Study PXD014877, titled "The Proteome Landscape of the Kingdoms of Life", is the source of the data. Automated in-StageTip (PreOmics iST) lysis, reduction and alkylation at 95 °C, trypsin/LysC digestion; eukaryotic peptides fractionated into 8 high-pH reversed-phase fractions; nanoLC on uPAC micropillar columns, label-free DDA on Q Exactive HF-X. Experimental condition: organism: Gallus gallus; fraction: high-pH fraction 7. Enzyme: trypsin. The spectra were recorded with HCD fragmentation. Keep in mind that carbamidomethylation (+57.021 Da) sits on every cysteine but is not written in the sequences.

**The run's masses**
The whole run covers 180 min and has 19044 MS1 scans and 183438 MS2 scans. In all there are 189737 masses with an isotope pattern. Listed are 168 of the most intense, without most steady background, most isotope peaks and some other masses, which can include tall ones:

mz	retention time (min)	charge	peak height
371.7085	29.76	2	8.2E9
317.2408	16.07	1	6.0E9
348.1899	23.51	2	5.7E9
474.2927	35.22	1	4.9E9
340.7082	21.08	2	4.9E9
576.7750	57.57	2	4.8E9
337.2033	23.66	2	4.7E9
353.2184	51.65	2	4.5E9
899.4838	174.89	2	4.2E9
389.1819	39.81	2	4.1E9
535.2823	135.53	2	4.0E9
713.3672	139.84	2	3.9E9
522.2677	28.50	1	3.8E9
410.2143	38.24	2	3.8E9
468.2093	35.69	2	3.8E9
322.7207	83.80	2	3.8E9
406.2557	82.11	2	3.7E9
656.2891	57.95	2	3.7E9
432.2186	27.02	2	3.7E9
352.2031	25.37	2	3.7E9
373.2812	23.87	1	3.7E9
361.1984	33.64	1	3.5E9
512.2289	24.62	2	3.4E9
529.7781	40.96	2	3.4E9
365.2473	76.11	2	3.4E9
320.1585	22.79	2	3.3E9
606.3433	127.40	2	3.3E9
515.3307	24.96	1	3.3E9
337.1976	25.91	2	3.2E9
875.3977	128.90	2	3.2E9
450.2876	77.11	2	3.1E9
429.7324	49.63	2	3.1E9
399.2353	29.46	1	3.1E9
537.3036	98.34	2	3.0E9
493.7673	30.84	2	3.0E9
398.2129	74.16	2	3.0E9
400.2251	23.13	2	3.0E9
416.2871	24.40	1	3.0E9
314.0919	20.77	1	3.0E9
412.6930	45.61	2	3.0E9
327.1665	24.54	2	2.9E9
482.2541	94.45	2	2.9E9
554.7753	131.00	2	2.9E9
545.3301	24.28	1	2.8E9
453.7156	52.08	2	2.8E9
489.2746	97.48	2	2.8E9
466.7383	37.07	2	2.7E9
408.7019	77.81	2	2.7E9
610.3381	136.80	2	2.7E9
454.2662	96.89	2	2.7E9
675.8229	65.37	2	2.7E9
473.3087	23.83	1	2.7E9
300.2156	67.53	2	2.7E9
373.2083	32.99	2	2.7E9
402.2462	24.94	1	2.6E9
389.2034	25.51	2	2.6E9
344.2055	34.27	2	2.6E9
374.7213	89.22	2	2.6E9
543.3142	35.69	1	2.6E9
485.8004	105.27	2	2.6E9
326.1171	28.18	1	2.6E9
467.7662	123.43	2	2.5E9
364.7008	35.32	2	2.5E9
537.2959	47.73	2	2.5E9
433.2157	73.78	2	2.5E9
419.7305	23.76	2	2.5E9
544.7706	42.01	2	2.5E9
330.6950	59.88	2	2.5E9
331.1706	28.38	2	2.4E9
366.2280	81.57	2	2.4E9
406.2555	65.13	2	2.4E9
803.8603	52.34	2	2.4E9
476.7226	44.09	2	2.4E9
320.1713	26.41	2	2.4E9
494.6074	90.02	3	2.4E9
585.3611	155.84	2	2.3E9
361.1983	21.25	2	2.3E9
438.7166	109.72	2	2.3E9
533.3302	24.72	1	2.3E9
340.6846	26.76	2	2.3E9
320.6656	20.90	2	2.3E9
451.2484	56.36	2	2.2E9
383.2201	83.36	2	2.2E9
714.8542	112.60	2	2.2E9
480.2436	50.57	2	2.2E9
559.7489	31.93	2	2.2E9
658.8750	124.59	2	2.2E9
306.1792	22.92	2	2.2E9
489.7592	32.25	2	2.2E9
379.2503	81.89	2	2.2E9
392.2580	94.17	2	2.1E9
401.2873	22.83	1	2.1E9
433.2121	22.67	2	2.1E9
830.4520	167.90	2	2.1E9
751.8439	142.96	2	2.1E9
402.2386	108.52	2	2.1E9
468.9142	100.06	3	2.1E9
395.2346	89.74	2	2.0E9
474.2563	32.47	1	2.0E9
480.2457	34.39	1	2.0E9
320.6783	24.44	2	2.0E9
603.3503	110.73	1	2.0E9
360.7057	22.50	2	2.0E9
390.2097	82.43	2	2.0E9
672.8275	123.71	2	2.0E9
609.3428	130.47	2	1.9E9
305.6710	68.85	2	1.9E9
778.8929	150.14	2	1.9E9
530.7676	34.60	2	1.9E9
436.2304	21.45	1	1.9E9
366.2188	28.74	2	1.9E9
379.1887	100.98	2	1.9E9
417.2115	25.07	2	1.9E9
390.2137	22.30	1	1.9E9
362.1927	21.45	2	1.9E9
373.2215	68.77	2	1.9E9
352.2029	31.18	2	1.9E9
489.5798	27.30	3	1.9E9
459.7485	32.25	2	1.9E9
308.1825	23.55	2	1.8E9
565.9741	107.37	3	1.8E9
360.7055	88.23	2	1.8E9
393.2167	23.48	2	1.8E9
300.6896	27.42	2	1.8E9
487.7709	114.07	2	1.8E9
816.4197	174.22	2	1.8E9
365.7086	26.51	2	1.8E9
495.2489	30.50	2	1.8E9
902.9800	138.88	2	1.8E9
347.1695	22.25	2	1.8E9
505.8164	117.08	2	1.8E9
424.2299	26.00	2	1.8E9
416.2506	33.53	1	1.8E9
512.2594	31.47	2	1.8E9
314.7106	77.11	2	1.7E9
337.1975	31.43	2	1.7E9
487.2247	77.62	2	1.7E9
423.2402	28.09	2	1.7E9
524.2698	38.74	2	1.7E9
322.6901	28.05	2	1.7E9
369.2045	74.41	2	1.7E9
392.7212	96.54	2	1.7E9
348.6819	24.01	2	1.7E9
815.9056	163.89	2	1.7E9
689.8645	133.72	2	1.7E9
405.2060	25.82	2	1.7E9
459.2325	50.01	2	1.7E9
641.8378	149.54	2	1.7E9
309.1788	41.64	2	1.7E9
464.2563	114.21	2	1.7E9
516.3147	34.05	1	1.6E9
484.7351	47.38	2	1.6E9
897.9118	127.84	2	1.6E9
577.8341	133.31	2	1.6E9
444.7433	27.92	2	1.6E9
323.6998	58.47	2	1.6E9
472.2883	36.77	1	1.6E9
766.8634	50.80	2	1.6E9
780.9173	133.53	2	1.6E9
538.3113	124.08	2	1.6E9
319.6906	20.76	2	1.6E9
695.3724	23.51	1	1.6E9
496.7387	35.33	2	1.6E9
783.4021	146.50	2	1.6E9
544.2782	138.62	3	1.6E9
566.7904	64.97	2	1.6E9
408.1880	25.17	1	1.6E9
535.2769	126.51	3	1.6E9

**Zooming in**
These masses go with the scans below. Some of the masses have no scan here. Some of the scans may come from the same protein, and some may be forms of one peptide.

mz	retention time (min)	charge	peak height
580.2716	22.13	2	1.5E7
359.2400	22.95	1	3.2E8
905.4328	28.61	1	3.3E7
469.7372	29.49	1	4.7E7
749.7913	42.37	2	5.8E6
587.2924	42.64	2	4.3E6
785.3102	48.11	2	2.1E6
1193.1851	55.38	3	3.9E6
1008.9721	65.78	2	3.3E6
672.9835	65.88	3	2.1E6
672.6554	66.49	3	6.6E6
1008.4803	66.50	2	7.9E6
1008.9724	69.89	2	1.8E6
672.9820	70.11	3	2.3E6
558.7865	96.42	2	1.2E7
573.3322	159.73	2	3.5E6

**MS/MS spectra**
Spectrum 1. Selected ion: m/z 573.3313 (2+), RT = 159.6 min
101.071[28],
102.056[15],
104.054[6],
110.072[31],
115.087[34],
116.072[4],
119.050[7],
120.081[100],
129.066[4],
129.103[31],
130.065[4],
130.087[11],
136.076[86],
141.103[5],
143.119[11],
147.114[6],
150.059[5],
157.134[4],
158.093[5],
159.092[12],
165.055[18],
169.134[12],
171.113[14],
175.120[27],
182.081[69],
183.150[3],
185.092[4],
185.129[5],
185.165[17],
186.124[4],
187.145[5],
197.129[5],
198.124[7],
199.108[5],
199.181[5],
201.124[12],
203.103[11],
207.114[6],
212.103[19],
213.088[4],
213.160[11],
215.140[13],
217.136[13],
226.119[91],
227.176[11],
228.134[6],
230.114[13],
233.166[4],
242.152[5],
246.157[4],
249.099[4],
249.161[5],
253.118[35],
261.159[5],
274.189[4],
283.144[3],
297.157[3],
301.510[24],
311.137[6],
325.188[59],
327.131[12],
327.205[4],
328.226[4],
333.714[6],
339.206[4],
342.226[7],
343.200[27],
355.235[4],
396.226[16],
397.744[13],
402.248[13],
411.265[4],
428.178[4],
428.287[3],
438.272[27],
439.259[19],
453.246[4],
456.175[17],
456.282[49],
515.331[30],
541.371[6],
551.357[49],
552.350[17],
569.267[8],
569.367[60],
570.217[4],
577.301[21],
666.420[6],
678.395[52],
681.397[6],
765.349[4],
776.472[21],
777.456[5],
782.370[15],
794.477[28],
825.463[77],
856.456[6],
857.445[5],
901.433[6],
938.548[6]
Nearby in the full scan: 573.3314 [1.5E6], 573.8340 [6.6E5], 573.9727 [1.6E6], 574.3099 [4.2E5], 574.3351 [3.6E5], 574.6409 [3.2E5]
Peak annotations: y1+ +Y (182.081); y2+ +A (253.118); y5+ +PQV (577.301); b2+ +QT (230.114); b3+ +I (343.200); b4+ +L (456.282); b5+ +I (569.367); b6+ +P (666.420); b7+ +Q (794.477); b2-H2O+ (212.103); b2-NH3+ (213.088); b3-H2O+ (325.188); b4-H2O+ (438.272); b4-NH3+ (439.259); b5-H2O+ (551.357); b7-H2O+ (776.472); b7-NH3+ (777.456); a1+ (101.071); a4+ (428.287); a5+ (541.371); int(TIL) (328.226); int(PQVA) (396.226); imm(Y) (136.076)
Proposed peptide: QTILIPQVAY
Conf.: 99%
Alternatives: nothing close

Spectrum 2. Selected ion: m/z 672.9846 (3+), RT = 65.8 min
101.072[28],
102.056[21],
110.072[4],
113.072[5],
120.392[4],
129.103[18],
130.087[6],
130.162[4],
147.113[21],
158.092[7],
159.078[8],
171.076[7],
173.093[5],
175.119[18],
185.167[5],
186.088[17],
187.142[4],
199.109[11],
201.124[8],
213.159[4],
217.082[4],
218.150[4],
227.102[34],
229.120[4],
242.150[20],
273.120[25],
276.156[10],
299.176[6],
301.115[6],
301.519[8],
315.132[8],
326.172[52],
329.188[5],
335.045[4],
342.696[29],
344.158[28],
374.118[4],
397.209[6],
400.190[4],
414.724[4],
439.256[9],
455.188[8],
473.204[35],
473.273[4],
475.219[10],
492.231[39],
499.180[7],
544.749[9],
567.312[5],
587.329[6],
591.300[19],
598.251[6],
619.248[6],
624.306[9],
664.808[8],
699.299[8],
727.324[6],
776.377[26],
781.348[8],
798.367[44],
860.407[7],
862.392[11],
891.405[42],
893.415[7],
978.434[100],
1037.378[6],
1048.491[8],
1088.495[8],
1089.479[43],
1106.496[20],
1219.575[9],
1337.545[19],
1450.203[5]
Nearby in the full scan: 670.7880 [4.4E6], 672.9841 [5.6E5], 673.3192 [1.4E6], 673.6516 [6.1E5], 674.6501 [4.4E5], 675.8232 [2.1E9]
Peak annotations: y1+ +K (147.113); y2+ +E (276.156); y4+ +SE (492.231); y5+ +V (591.300); y7+ +GQ (776.377); y8+ +N(deam) (891.405); y9+ +S (978.434); y10+ +Q (1106.496); y11+ +I (1219.575); b2+ +AS (159.078); b3+ +N (273.120); b4+ +A (344.158); b5+ +E (473.204); b7+ +PE (699.299); b8+ +V (798.367); y1-H2O+ (129.103); y1-NH3+ (130.087); y10-H2O+ (1088.495); y10-NH3+ (1089.479); y10-H2O++ (544.749); b5-H2O+ (455.188); b8-NH3+ (781.348); int(NA-CO) (158.092); int(VI-CO) (185.167); int(NA) (186.088); int(EP-CO) (199.109); int(EV-CO) (201.124); int(VI) (213.159); int(SE) (217.082); int(EP) (227.102); int(EV) (229.120); int(IQ) (242.150); int(N(deam)GQ) (301.115); int(NAE) (315.132); int(PEV) (326.172); int(PEVI) (439.256); int(PEVIQ) (567.312); imm(Q) (101.072); imm(E) (102.056)
Proposed peptide: ASNAEPEVIQSN(deam)GQVSEEK
Conf.: 99%
Alternatives: nothing close

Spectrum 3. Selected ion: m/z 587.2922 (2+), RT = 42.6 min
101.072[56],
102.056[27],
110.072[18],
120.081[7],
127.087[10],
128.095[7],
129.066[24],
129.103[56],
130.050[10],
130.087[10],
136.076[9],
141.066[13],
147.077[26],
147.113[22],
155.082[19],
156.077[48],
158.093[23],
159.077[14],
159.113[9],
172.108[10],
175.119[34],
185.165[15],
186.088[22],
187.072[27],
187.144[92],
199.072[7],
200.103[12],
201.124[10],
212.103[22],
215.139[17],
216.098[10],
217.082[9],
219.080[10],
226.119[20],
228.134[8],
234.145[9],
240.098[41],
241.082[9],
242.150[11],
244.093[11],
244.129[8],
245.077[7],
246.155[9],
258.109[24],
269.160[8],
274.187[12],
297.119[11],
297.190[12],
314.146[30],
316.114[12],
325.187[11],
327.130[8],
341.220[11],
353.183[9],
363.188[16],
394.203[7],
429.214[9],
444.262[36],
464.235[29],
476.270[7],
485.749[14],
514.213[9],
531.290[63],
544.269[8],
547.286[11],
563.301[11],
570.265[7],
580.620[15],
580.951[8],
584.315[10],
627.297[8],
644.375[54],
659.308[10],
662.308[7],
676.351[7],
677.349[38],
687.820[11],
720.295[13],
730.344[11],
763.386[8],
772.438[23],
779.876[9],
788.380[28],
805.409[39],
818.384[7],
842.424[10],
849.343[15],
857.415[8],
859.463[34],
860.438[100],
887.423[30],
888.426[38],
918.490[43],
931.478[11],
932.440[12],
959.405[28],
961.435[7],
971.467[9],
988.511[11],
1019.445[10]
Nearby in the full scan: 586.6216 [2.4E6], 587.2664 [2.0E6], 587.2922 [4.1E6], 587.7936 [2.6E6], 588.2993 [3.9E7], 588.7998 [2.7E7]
Peak annotations: y1+ +K (147.113); y2+ +S (234.145); y4+ +EL (476.270); y6+ +AE (676.351); y7+ +S (763.386); y8+ +P (860.438); b2+ +NA (186.088); b3+ +Q (314.146); y1-H2O+ (129.103); y1-NH3+ (130.087); y8-H2O+ (842.424); y9-NH3+ (971.467); y9-H2O++ (485.749); b3-NH3+ (297.119); a2+ (158.093); imm(Q) (101.072); imm(E) (102.056)
Proposed peptide: NAQPSAEELSK
Conf.: 99%
Alternatives: nothing close

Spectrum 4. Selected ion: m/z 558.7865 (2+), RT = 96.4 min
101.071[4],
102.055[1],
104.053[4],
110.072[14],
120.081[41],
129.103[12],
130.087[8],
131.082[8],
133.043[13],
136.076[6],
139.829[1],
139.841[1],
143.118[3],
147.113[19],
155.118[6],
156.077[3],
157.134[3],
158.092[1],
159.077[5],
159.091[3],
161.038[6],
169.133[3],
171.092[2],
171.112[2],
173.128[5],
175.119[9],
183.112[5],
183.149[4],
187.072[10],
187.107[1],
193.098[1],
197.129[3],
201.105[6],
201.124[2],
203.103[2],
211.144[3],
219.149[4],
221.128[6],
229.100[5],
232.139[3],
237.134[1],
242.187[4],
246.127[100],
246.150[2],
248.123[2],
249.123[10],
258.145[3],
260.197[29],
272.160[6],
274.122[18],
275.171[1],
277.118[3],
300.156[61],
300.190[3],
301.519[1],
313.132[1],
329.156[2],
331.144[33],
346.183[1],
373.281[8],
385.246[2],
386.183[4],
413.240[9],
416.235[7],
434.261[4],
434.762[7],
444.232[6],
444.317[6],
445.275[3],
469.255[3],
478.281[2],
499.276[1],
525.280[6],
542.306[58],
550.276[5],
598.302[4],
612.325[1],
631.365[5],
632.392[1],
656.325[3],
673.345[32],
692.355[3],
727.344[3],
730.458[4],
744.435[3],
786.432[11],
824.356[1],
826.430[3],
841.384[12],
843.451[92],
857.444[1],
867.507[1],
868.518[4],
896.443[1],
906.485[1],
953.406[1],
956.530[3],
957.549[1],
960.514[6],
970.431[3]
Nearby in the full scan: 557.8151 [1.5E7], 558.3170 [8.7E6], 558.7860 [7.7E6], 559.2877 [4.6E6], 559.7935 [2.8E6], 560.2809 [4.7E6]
Peak annotations: y1+ +R (175.119); y2+ +G (232.139); y3+ +N (346.183); y5+ +PV (542.306); y6+ +M (673.345); y7+ +L (786.432); y8+ +G (843.451); y9+ +I (956.530); b2+ +CI (274.122); b3+ +G (331.144); b4+ +L (444.232); y1-NH3+ (158.092); y3-NH3+ (329.156); y5-NH3+ (525.280); y6-NH3+ (656.325); y8-NH3+ (826.430); b3-H2O+ (313.132); a1+ (133.043); a2+ (246.127); a4+ (416.235); parent-NH3++ (550.276); int(IG-CO) (143.118); int(PV-CO) (169.133); int(IG) (171.112); int(PV) (197.129); int(MP-CO) (201.105); int(MP) (229.100); imm(M) (104.053)
Proposed peptide: CIGLMPVNGR
Conf.: 99%
Alternatives: nothing close

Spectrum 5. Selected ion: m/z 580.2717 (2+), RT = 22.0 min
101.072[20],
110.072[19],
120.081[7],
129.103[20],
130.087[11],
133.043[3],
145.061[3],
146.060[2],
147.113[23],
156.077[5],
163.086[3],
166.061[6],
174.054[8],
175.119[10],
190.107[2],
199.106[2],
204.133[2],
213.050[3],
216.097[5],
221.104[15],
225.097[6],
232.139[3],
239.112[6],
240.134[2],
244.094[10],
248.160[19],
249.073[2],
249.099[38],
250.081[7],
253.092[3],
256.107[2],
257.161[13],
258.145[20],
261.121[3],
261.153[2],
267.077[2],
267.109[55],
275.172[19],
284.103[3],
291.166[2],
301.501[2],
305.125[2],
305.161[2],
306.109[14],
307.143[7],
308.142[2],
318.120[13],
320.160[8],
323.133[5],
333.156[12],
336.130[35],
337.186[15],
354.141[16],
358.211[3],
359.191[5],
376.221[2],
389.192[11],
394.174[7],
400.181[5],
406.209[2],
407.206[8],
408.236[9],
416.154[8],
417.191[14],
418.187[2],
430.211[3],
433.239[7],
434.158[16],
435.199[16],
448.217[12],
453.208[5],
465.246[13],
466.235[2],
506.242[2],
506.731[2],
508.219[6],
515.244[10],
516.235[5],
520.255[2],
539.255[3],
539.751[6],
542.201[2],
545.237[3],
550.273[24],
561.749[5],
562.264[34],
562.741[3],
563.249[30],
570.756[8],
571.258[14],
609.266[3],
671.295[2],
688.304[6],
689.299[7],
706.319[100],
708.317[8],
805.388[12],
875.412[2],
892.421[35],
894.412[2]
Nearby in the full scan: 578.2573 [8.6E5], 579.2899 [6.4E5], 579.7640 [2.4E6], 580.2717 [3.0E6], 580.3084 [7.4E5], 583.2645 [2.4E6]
Peak annotations: y1+ +K (147.113); y2+ +C (307.143); y3+ +S (394.174); y4+ +N (508.219); y5+ +T (609.266); y6+ +P (706.319); y7+ +V (805.388); y8+ +S (892.421); y9++ +H (515.244); b2+ +EH (267.109); b3+ +S (354.141); b4+ +V (453.208); y1-H2O+ (129.103); y1-NH3+ (130.087); y6-H2O+ (688.304); y6-NH3+ (689.299); y9-H2O++ (506.242); y9-NH3++ (506.731); b2-H2O+ (249.099); b3-H2O+ (336.130); b4-H2O+ (435.199); b8-NH3++ (418.187); a2+ (239.112); parent-H2O++ (570.756); parent-NH3++ (571.258); int(PT) (199.106); int(TN) (216.097); int(HS) (225.097); int(PTNS) (400.181); imm(H) (110.072); imm(C(cam)) (133.043)
Proposed peptide: EHSVPTNSCK via the M+1 peak
Conf.: 90%
Alternatives: nothing close

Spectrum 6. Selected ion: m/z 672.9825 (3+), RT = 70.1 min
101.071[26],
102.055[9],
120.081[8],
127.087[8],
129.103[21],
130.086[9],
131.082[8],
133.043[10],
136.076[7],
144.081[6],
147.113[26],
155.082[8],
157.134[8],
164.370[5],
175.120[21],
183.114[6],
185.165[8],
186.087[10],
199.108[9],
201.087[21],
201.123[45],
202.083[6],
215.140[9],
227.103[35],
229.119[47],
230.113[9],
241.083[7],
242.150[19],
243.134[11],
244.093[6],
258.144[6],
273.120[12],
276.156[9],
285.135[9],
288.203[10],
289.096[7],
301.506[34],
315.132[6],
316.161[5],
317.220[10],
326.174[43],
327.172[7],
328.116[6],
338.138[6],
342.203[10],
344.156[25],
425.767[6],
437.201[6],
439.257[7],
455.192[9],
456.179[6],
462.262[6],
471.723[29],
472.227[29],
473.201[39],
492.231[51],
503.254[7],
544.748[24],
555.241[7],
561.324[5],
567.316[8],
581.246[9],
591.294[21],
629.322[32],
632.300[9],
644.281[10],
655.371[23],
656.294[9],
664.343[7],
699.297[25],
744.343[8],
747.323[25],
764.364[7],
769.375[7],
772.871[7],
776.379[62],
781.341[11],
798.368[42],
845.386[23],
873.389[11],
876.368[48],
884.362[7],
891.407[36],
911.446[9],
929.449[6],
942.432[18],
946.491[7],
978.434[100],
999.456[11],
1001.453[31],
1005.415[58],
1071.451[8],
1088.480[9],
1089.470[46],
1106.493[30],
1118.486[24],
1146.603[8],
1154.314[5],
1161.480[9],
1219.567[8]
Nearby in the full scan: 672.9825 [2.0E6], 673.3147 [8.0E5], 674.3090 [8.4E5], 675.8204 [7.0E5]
The same precursor as scan 2, but 4 min later. Shared peaks include that scan's y2+, y4+, y5+, y7+, y8+, y9+, y10+ and y11+.
Peak annotations: y1+ +K (147.113); y2+ +E (276.156); y4+ +SE (492.231); y5+ +V (591.294); y7+ +GQ (776.379); y8+ +N(deam) (891.407); y9+ +S (978.434); y10+ +Q (1106.493); y11+ +I (1219.567); y14++ +PEV (772.871); b3+ +ASN (273.120); b4+ +A (344.156); b5+ +E (473.201); b7+ +PE (699.297); b8+ +V (798.368); b9+ +I (911.446); y1-H2O+ (129.103); y1-NH3+ (130.086); y2-H2O+ (258.144); y8-H2O+ (873.389); y8-H2O++ (437.201); y10-H2O+ (1088.480); y10-NH3+ (1089.470); y10-H2O++ (544.748); y14-NH3++ (764.364); b5-H2O+ (455.192); b5-NH3+ (456.179); b8-NH3+ (781.341); a2+ (131.082); a4+ (316.161); int(NAE) (315.132); int(EVI) (342.203); int(PEVI) (439.257); int(PEVIQ) (567.316); imm(Q) (101.071); imm(E) (102.055)
Proposed peptide: ASNAEPEVIQSN(deam)GQVSEEK
Conf.: 99%
Alternatives: nothing close

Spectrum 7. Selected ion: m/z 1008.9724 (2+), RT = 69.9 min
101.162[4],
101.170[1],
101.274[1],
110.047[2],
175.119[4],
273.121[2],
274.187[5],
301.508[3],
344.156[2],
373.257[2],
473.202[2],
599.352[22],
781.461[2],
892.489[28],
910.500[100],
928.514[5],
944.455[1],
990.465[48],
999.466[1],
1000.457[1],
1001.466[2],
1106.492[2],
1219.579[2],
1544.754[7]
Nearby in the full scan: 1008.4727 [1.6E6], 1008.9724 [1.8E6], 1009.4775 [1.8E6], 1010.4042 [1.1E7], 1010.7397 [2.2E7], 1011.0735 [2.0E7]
The same neutral mass as scan 2, in a different charge state, but 4 min later. Recurring here: scan 2's b3+, b4+, b5+, y10+ and y11+.
Peak annotations: y10+ (1106.492); y11+ +I (1219.579); y14+ +PEV (1544.754); b3+ +ASN (273.121); b4+ +A (344.156); b5+ +E (473.202); parent-NH3++ (1000.457)
Proposed peptide: ASNAEPEVIQSN(deam)GQVSEEK
Conf.: 60%
Alternatives: ASNAEPEVIQSNGQ(deam)VSEEK, probability 5%; ASNAEPEVIQ(deam)SNGQVSEEK, probability 5%
Localization is not certain.

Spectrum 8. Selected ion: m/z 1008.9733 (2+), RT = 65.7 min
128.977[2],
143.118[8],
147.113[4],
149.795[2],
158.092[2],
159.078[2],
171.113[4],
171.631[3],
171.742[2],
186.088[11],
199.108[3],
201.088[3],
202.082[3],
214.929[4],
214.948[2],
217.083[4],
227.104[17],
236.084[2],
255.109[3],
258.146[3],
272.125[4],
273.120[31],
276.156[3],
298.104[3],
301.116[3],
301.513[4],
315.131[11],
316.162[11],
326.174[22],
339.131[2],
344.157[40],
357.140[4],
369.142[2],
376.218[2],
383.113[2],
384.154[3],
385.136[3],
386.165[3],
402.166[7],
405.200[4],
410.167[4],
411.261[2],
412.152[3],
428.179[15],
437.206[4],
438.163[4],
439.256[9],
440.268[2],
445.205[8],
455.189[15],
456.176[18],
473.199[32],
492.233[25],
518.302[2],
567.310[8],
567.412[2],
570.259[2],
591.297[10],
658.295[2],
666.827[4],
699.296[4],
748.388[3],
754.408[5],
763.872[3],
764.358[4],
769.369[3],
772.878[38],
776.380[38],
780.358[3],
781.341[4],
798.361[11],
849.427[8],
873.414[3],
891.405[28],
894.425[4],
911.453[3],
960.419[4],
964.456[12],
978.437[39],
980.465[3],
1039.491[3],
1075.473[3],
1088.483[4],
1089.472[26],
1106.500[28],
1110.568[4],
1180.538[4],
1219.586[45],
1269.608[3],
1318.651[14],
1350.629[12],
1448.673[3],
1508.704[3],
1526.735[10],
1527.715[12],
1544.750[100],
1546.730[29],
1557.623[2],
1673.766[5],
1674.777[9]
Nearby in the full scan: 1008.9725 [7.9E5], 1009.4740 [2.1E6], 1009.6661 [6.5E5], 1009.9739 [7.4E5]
The same neutral mass as scan 2, in a different charge state and at about the same time. Recurring here: scan 2's y2+, y4+, y5+, y7+, y8+, y9+, y10+ and y11+.
Peak annotations: y1+ +K (147.113); y2+ +E (276.156); y3+ +E (405.200); y4+ +S (492.233); y5+ +V (591.297); y7+ +GQ (776.380); y8+ +N(deam) (891.405); y9+ +S (978.437); y10+ +Q (1106.500); y11+ +I (1219.586); y12+ +V (1318.651); y14+ +PE (1544.750); y14++ (772.878); y15+ +E (1673.766); b2+ +AS (159.078); b3+ +N (273.120); b4+ +A (344.157); b5+ +E (473.199); b6+ +P (570.259); b7+ +E (699.296); b8+ +V (798.361); b9+ +I (911.453); y2-H2O+ (258.146); y9-H2O+ (960.419); y10-H2O+ (1088.483); y10-NH3+ (1089.472); y14-H2O+ (1526.735); y14-NH3+ (1527.715); y14-H2O++ (763.872); y14-NH3++ (764.358); y18-H2O++ (964.456); b3-H2O+ (255.109); b5-H2O+ (455.189); b5-NH3+ (456.176); b8-H2O+ (780.358); b8-NH3+ (781.341); b9-NH3+ (894.425); b15-NH3+ (1508.704); a4+ (316.162); a5+ (445.205); int(NA-CO) (158.092); int(NA) (186.088); int(EP-CO) (199.108); int(AE) (201.088); int(SN) (202.082); int(SE) (217.083); int(EP) (227.104); int(N(deam)GQ) (301.116); int(NAE) (315.131); int(PEV) (326.174); int(SNAE) (402.166); int(PEVI) (439.256); y15+ isotope (1674.777)
Proposed peptide: ASNAEPEVIQSN(deam)GQVSEEK
Conf.: 99%
Alternatives: nothing close

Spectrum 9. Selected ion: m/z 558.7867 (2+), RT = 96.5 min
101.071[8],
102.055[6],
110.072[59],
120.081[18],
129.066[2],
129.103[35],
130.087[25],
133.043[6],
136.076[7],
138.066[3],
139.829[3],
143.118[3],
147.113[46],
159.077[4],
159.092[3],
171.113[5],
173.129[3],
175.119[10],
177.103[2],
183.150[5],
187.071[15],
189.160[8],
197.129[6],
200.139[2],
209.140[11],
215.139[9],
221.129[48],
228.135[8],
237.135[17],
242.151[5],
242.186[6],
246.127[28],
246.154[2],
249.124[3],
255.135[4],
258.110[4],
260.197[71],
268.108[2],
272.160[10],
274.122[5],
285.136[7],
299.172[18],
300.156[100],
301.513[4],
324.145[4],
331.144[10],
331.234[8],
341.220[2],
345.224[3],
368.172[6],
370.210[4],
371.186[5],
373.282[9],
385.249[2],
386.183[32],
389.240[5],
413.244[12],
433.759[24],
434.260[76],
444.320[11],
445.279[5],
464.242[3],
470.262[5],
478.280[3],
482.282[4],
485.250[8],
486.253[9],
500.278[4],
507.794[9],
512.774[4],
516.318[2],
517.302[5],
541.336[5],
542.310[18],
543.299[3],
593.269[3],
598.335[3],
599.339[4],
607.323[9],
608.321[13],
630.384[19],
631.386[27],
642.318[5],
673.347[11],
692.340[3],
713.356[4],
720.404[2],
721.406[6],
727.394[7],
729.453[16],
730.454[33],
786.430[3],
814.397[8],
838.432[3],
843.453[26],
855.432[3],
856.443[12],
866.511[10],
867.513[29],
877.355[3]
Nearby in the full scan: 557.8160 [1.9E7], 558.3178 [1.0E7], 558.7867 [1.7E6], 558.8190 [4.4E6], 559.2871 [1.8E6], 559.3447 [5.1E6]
The same precursor as scan 4 and at about the same time. Recurring here: scan 4's b2+, b3+, y1+, y5+, y6+, y7+ and y8+.
Peak annotations: y1+ +R (175.119); y5+ (542.310); y6+ +M (673.347); y7+ +L (786.430); y8+ +G (843.453); b2+ +CI (274.122); b3+ +G (331.144); y9-NH3++ (470.262); a1+ (133.043); a2+ (246.127)
Proposed peptide: CIGLMPVNGR
Conf.: 90%
Alternatives: nothing close
Apparently also in the isolation window: TFHVLQELK [z=2] - y1+ (147.113); b2+ (249.124); y2+ (260.197); b3+ (386.183); y3+ (389.240); b4+ (485.250); y4+ (517.302); b5+ (598.335); y5+ (630.384); y6+ (729.453); b7+ (855.432); y7+ (866.511)

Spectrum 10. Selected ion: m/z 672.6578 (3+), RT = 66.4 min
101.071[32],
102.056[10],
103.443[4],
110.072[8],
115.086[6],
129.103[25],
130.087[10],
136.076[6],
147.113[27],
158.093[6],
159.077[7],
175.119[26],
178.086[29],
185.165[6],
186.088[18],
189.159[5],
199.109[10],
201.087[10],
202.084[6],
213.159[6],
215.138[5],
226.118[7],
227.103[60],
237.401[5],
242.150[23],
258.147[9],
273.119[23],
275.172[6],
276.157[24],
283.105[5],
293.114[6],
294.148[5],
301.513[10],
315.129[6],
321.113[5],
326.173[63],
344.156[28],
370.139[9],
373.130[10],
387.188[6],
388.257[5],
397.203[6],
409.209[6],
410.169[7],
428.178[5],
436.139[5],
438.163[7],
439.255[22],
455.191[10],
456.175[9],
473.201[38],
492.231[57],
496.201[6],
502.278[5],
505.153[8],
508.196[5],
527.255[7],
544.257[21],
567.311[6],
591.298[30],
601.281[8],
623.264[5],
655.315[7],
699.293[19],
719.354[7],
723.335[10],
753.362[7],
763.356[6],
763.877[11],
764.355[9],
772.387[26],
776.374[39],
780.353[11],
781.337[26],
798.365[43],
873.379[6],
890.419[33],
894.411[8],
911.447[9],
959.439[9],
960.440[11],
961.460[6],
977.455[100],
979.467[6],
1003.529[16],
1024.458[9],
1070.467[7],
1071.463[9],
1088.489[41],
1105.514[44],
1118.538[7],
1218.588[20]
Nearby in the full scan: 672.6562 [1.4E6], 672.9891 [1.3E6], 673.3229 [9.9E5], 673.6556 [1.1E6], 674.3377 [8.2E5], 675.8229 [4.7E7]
Relative to scan 6, the neutral mass is about 0.97 Da lighter. Recurring here: that scan's b7+, b8+, b9+, y1+, y2+, y4+, y5+ and y7+. Moved by the same mass, divided by the ion's charge: scan 6's y8+ to 890.419, y9+ to 977.455, y10+ to 1105.514, y11+ to 1218.588, y14++ to 772.387.
Peak annotations: y1+ +K (147.113); y2+ +E (276.157); y4+ +SE (492.231); y5+ +V (591.298); y6+ +Q (719.354); y7+ +G (776.374); y8+ +N (890.419); y9+ +S (977.455); y10+ +Q (1105.514); y11+ +I (1218.588); y14++ +PEV (772.387); b2+ +AS (159.077); b3+ +N (273.119); b4+ +A (344.156); b5+ +E (473.201); b7+ +PE (699.293); b8+ +V (798.365); b9+ +I (911.447); y1-H2O+ (129.103); y1-NH3+ (130.087); y2-H2O+ (258.147); y3-H2O+ (387.188); y9-H2O+ (959.439); y9-NH3+ (960.440); y10-NH3+ (1088.489); y10-H2O++ (544.257); y11-NH3++ (601.281); y14-NH3++ (763.877); b5-H2O+ (455.191); b5-NH3+ (456.175); b8-H2O+ (780.353); b8-NH3+ (781.337); b9-NH3+ (894.411); int(NA-CO) (158.093); int(VI-CO) (185.165); int(NA) (186.088); int(EP-CO) (199.109); int(AE) (201.087); int(SN) (202.084); int(VI) (213.159); int(EP) (227.103); int(IQ) (242.150); int(NAE) (315.129); int(PEV) (326.173); int(PEVI) (439.255); int(PEVIQ) (567.311); imm(Q) (101.071); imm(E) (102.056)
Proposed peptide: ASNAEPEVIQSNGQVSEEK
Conf.: 99%
Alternatives: nothing close

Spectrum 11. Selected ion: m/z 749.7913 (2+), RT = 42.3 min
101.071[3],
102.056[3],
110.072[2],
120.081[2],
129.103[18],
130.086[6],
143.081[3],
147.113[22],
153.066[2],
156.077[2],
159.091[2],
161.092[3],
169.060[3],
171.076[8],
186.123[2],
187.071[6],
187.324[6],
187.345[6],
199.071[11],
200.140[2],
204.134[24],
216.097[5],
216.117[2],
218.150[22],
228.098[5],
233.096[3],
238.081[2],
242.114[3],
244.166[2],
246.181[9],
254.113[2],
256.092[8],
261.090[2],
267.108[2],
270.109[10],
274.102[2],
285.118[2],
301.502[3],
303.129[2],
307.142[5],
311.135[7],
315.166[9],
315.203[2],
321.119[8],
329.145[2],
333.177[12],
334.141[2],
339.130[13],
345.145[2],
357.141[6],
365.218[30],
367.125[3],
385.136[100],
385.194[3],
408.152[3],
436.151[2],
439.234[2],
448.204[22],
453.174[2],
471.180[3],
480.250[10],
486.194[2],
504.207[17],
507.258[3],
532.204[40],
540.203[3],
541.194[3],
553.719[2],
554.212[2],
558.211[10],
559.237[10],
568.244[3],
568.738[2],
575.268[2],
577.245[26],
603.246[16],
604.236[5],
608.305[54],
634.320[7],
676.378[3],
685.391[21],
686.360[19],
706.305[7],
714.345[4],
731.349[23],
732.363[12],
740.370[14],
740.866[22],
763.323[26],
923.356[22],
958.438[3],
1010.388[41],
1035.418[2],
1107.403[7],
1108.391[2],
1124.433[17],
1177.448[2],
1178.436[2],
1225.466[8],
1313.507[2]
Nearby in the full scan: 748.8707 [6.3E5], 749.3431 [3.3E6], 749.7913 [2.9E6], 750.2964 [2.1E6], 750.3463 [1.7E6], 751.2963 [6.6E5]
Peak annotations: y1+ +K (147.113); y2+ +G (204.134); y3+ +E (333.177); y4+ +D (448.204); y5+ +E (577.245); y6+ +W (763.323); y7+ +C (923.356); y8+ +S (1010.388); y9+ +N (1124.433); y10+ +T (1225.466); b2+ +EG (187.071); b3+ +S (274.102); y1-H2O+ (129.103); y1-NH3+ (130.086); y2-H2O+ (186.123); y3-H2O+ (315.166); y5-H2O+ (559.237); y7-H2O++ (453.174); y9-NH3+ (1107.403); y9-H2O++ (553.719); y9-NH3++ (554.212); y10-H2O++ (604.236); b2-H2O+ (169.060); b3-H2O+ (256.092); b4-H2O+ (357.141); b5-H2O+ (471.180); b6-H2O+ (558.211); a1+ (102.056); int(STN-H2O) (285.118); int(STN) (303.129); imm(W) (159.091)
Proposed peptide: EGSTNSCWEDEGK
Conf.: 99%
Alternatives: nothing close

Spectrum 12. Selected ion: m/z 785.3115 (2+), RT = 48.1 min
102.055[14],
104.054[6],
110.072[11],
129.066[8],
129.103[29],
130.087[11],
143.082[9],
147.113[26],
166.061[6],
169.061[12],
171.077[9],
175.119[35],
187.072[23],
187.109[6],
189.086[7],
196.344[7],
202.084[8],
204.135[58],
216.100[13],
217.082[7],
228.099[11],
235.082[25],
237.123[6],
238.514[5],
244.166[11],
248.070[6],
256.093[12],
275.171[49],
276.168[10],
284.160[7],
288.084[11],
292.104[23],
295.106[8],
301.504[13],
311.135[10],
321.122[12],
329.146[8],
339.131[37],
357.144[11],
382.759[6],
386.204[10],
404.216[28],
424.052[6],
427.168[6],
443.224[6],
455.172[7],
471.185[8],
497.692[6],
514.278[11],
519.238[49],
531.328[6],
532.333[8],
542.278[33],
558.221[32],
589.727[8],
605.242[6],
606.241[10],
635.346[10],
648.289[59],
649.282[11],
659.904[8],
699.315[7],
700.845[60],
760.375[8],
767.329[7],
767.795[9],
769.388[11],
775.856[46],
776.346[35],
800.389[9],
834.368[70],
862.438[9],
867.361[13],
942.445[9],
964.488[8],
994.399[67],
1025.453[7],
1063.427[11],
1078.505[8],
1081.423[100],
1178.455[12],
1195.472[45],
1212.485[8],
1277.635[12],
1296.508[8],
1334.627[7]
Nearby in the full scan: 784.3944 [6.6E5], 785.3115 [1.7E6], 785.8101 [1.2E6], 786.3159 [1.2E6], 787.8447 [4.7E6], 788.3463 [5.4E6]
Peak annotations: y1+ +K (147.113); y2+ +G (204.135); y3+ +A (275.171); y4+ +E (404.216); y5+ +D (519.238); y6+ +E (648.289); y7+ +W (834.368); y8+ +C (994.399); y8++ (497.692); y9+ +S (1081.423); y10+ +N (1195.472); y11+ +T (1296.508); b2+ +EG (187.072); y1-H2O+ (129.103); y1-NH3+ (130.087); y2-NH3+ (187.109); y4-H2O+ (386.204); y9-H2O+ (1063.427); y10-NH3+ (1178.455); y10-NH3++ (589.727); b2-H2O+ (169.061); b3-H2O+ (256.093); b4-H2O+ (357.144); b5-H2O+ (471.185); b6-H2O+ (558.221); a1+ (102.055); int(AG) (129.066); int(ST-H2O) (171.077); int(ST) (189.086); int(NS) (202.084); int(TN) (216.100); int(SC) (248.070)
Proposed peptide: EGSTNSCWEDEAGK
Conf.: 99%
Alternatives: nothing close

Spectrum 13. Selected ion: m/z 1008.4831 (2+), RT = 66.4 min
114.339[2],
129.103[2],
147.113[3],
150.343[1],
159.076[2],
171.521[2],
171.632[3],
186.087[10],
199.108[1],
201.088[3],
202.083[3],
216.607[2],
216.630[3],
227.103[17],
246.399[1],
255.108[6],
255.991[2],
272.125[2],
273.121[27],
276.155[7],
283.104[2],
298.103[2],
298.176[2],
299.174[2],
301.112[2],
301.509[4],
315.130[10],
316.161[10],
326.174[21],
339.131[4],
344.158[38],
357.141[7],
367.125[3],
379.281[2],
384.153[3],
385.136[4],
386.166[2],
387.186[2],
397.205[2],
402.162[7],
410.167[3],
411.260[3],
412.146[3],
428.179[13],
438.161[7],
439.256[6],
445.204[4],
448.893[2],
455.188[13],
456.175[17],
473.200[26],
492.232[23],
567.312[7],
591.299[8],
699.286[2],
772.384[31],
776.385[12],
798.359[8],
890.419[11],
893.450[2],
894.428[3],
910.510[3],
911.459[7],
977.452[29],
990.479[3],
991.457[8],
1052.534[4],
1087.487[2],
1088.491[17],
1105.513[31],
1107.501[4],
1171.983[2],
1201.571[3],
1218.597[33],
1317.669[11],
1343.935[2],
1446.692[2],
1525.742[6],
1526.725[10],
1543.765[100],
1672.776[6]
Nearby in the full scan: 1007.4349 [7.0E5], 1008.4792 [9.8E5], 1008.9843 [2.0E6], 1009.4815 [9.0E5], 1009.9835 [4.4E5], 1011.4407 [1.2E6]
The same neutral mass as scan 10, in a different charge state and at about the same time. The peaks in common include that scan's y4+, y5+, y7+, y8+, y9+, y10+, y11+ and y14++.
Peak annotations: y1+ +K (147.113); y2+ +E (276.155); y4+ +SE (492.232); y5+ +V (591.299); y7+ +GQ (776.385); y8+ +N (890.419); y9+ +S (977.452); y10+ +Q (1105.513); y11+ +I (1218.597); y12+ +V (1317.669); y13+ +E (1446.692); y14+ +P (1543.765); y14++ (772.384); b2+ +AS (159.076); b3+ +N (273.121); b4+ +A (344.158); b5+ +E (473.200); b7+ +PE (699.286); b8+ +V (798.359); b9+ +I (911.459); y1-H2O+ (129.103); y3-H2O+ (387.186); y10-H2O+ (1087.487); y10-NH3+ (1088.491); y11-NH3+ (1201.571); y14-H2O+ (1525.742); y14-NH3+ (1526.725); b3-H2O+ (255.108); b5-H2O+ (455.188); b5-NH3+ (456.175); b9-H2O+ (893.450); b9-NH3+ (894.428); a4+ (316.161); a5+ (445.204); int(NA) (186.087); int(EP-CO) (199.108); int(AE) (201.088); int(SN) (202.083); int(EP) (227.103); int(NAE) (315.130); int(PEV) (326.174); int(SNAE) (402.162); int(PEVI) (439.256); int(PEVIQ) (567.312)
Proposed peptide: ASNAEPEVIQSNGQVSEEK
Conf.: 99%
Alternatives: nothing close

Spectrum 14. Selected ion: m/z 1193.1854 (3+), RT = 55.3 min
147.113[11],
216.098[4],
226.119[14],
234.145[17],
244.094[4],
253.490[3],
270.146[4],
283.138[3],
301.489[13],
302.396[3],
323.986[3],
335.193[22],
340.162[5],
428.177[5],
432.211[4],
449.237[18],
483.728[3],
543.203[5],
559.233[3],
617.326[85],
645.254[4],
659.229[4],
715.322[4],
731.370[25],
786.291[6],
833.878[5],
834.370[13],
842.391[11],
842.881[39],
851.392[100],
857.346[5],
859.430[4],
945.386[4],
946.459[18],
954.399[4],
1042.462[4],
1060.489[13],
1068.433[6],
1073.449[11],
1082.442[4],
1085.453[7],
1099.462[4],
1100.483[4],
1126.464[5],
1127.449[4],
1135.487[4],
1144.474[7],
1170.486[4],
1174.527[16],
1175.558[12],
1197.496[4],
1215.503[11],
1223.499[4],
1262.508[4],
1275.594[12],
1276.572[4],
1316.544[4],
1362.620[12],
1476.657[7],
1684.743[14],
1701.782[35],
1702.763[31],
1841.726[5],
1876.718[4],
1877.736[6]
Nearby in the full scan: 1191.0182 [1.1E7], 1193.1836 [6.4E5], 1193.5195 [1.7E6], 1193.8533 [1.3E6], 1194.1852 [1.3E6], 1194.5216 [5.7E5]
Peak annotations: y1+ +K (147.113); y2+ +S (234.145); y3+ +T (335.193); y4+ +N (449.237); y6+ +PA (617.326); y7+ +N (731.370); y8+ +Q (859.430); y9+ +S (946.459); y10+ +N (1060.489); y11+ +N (1174.527); y12+ +T (1275.594); y13+ +S (1362.620); y14+ +N (1476.657); y16+ +PQ (1701.782); y16++ (851.392); b7+ (715.322); b9+ +DD (945.386); b10+ +Q (1073.449); b11+ +A (1144.474); b12+ +A (1215.503); b13+ +T (1316.544); y4-NH3+ (432.211); y8-NH3+ (842.391); y16-NH3+ (1684.743); y16-NH3++ (842.881); b3-H2O+ (270.146); b11-H2O+ (1126.464); b11-NH3+ (1127.449); b12-H2O+ (1197.496); int(TN) (216.098); int(PQ) (226.119); int(DQ) (244.094); int(NPA) (283.138); int(PQN) (340.162); int(PTDN) (428.177); int(PTDND) (543.203)
Proposed peptide: ISSPTDNDDQAATTNESEPQNSTNNSQNPANTSK
Conf.: 99%
Alternatives: nothing close

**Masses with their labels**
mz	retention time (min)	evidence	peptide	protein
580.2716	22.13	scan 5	EHSVPTNSCK via the M+1 peak	ZEB1
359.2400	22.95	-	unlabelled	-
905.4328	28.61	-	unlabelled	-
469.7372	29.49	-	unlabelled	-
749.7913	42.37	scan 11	EGSTNSCWEDEGK	ZEB1
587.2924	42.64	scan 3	NAQPSAEELSK	ZEB1
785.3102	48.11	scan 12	EGSTNSCWEDEAGK	a variant or close relative of ZEB1
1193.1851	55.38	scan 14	ISSPTDNDDQAATTNESEPQNSTNNSQNPANTSK	ZEB1
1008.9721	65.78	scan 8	ASNAEPEVIQSN(deam)GQVSEEK	ZEB1
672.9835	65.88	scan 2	ASNAEPEVIQSN(deam)GQVSEEK	ZEB1
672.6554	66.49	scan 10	ASNAEPEVIQSNGQVSEEK	ZEB1
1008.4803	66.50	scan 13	ASNAEPEVIQSNGQVSEEK	ZEB1
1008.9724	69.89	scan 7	ASNAEPEVIQSN(deam)GQVSEEK (uncertain)	ZEB1, if the peptide is right
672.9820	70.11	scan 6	ASNAEPEVIQSN(deam)GQVSEEK	ZEB1
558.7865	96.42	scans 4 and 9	CIGLMPVNGR	a variant or close relative of ZEB1
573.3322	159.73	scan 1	QTILIPQVAY	ZEB1

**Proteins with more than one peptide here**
- Scans 1, 2, 3, 4, 5, 6, 8, 9, 10, 11, 12, 13 and 14: 8 peptides of Zinc finger E-box-binding homeobox 1 (ZEB1, P36197) or of its close relatives. Scan 7 may belong here too.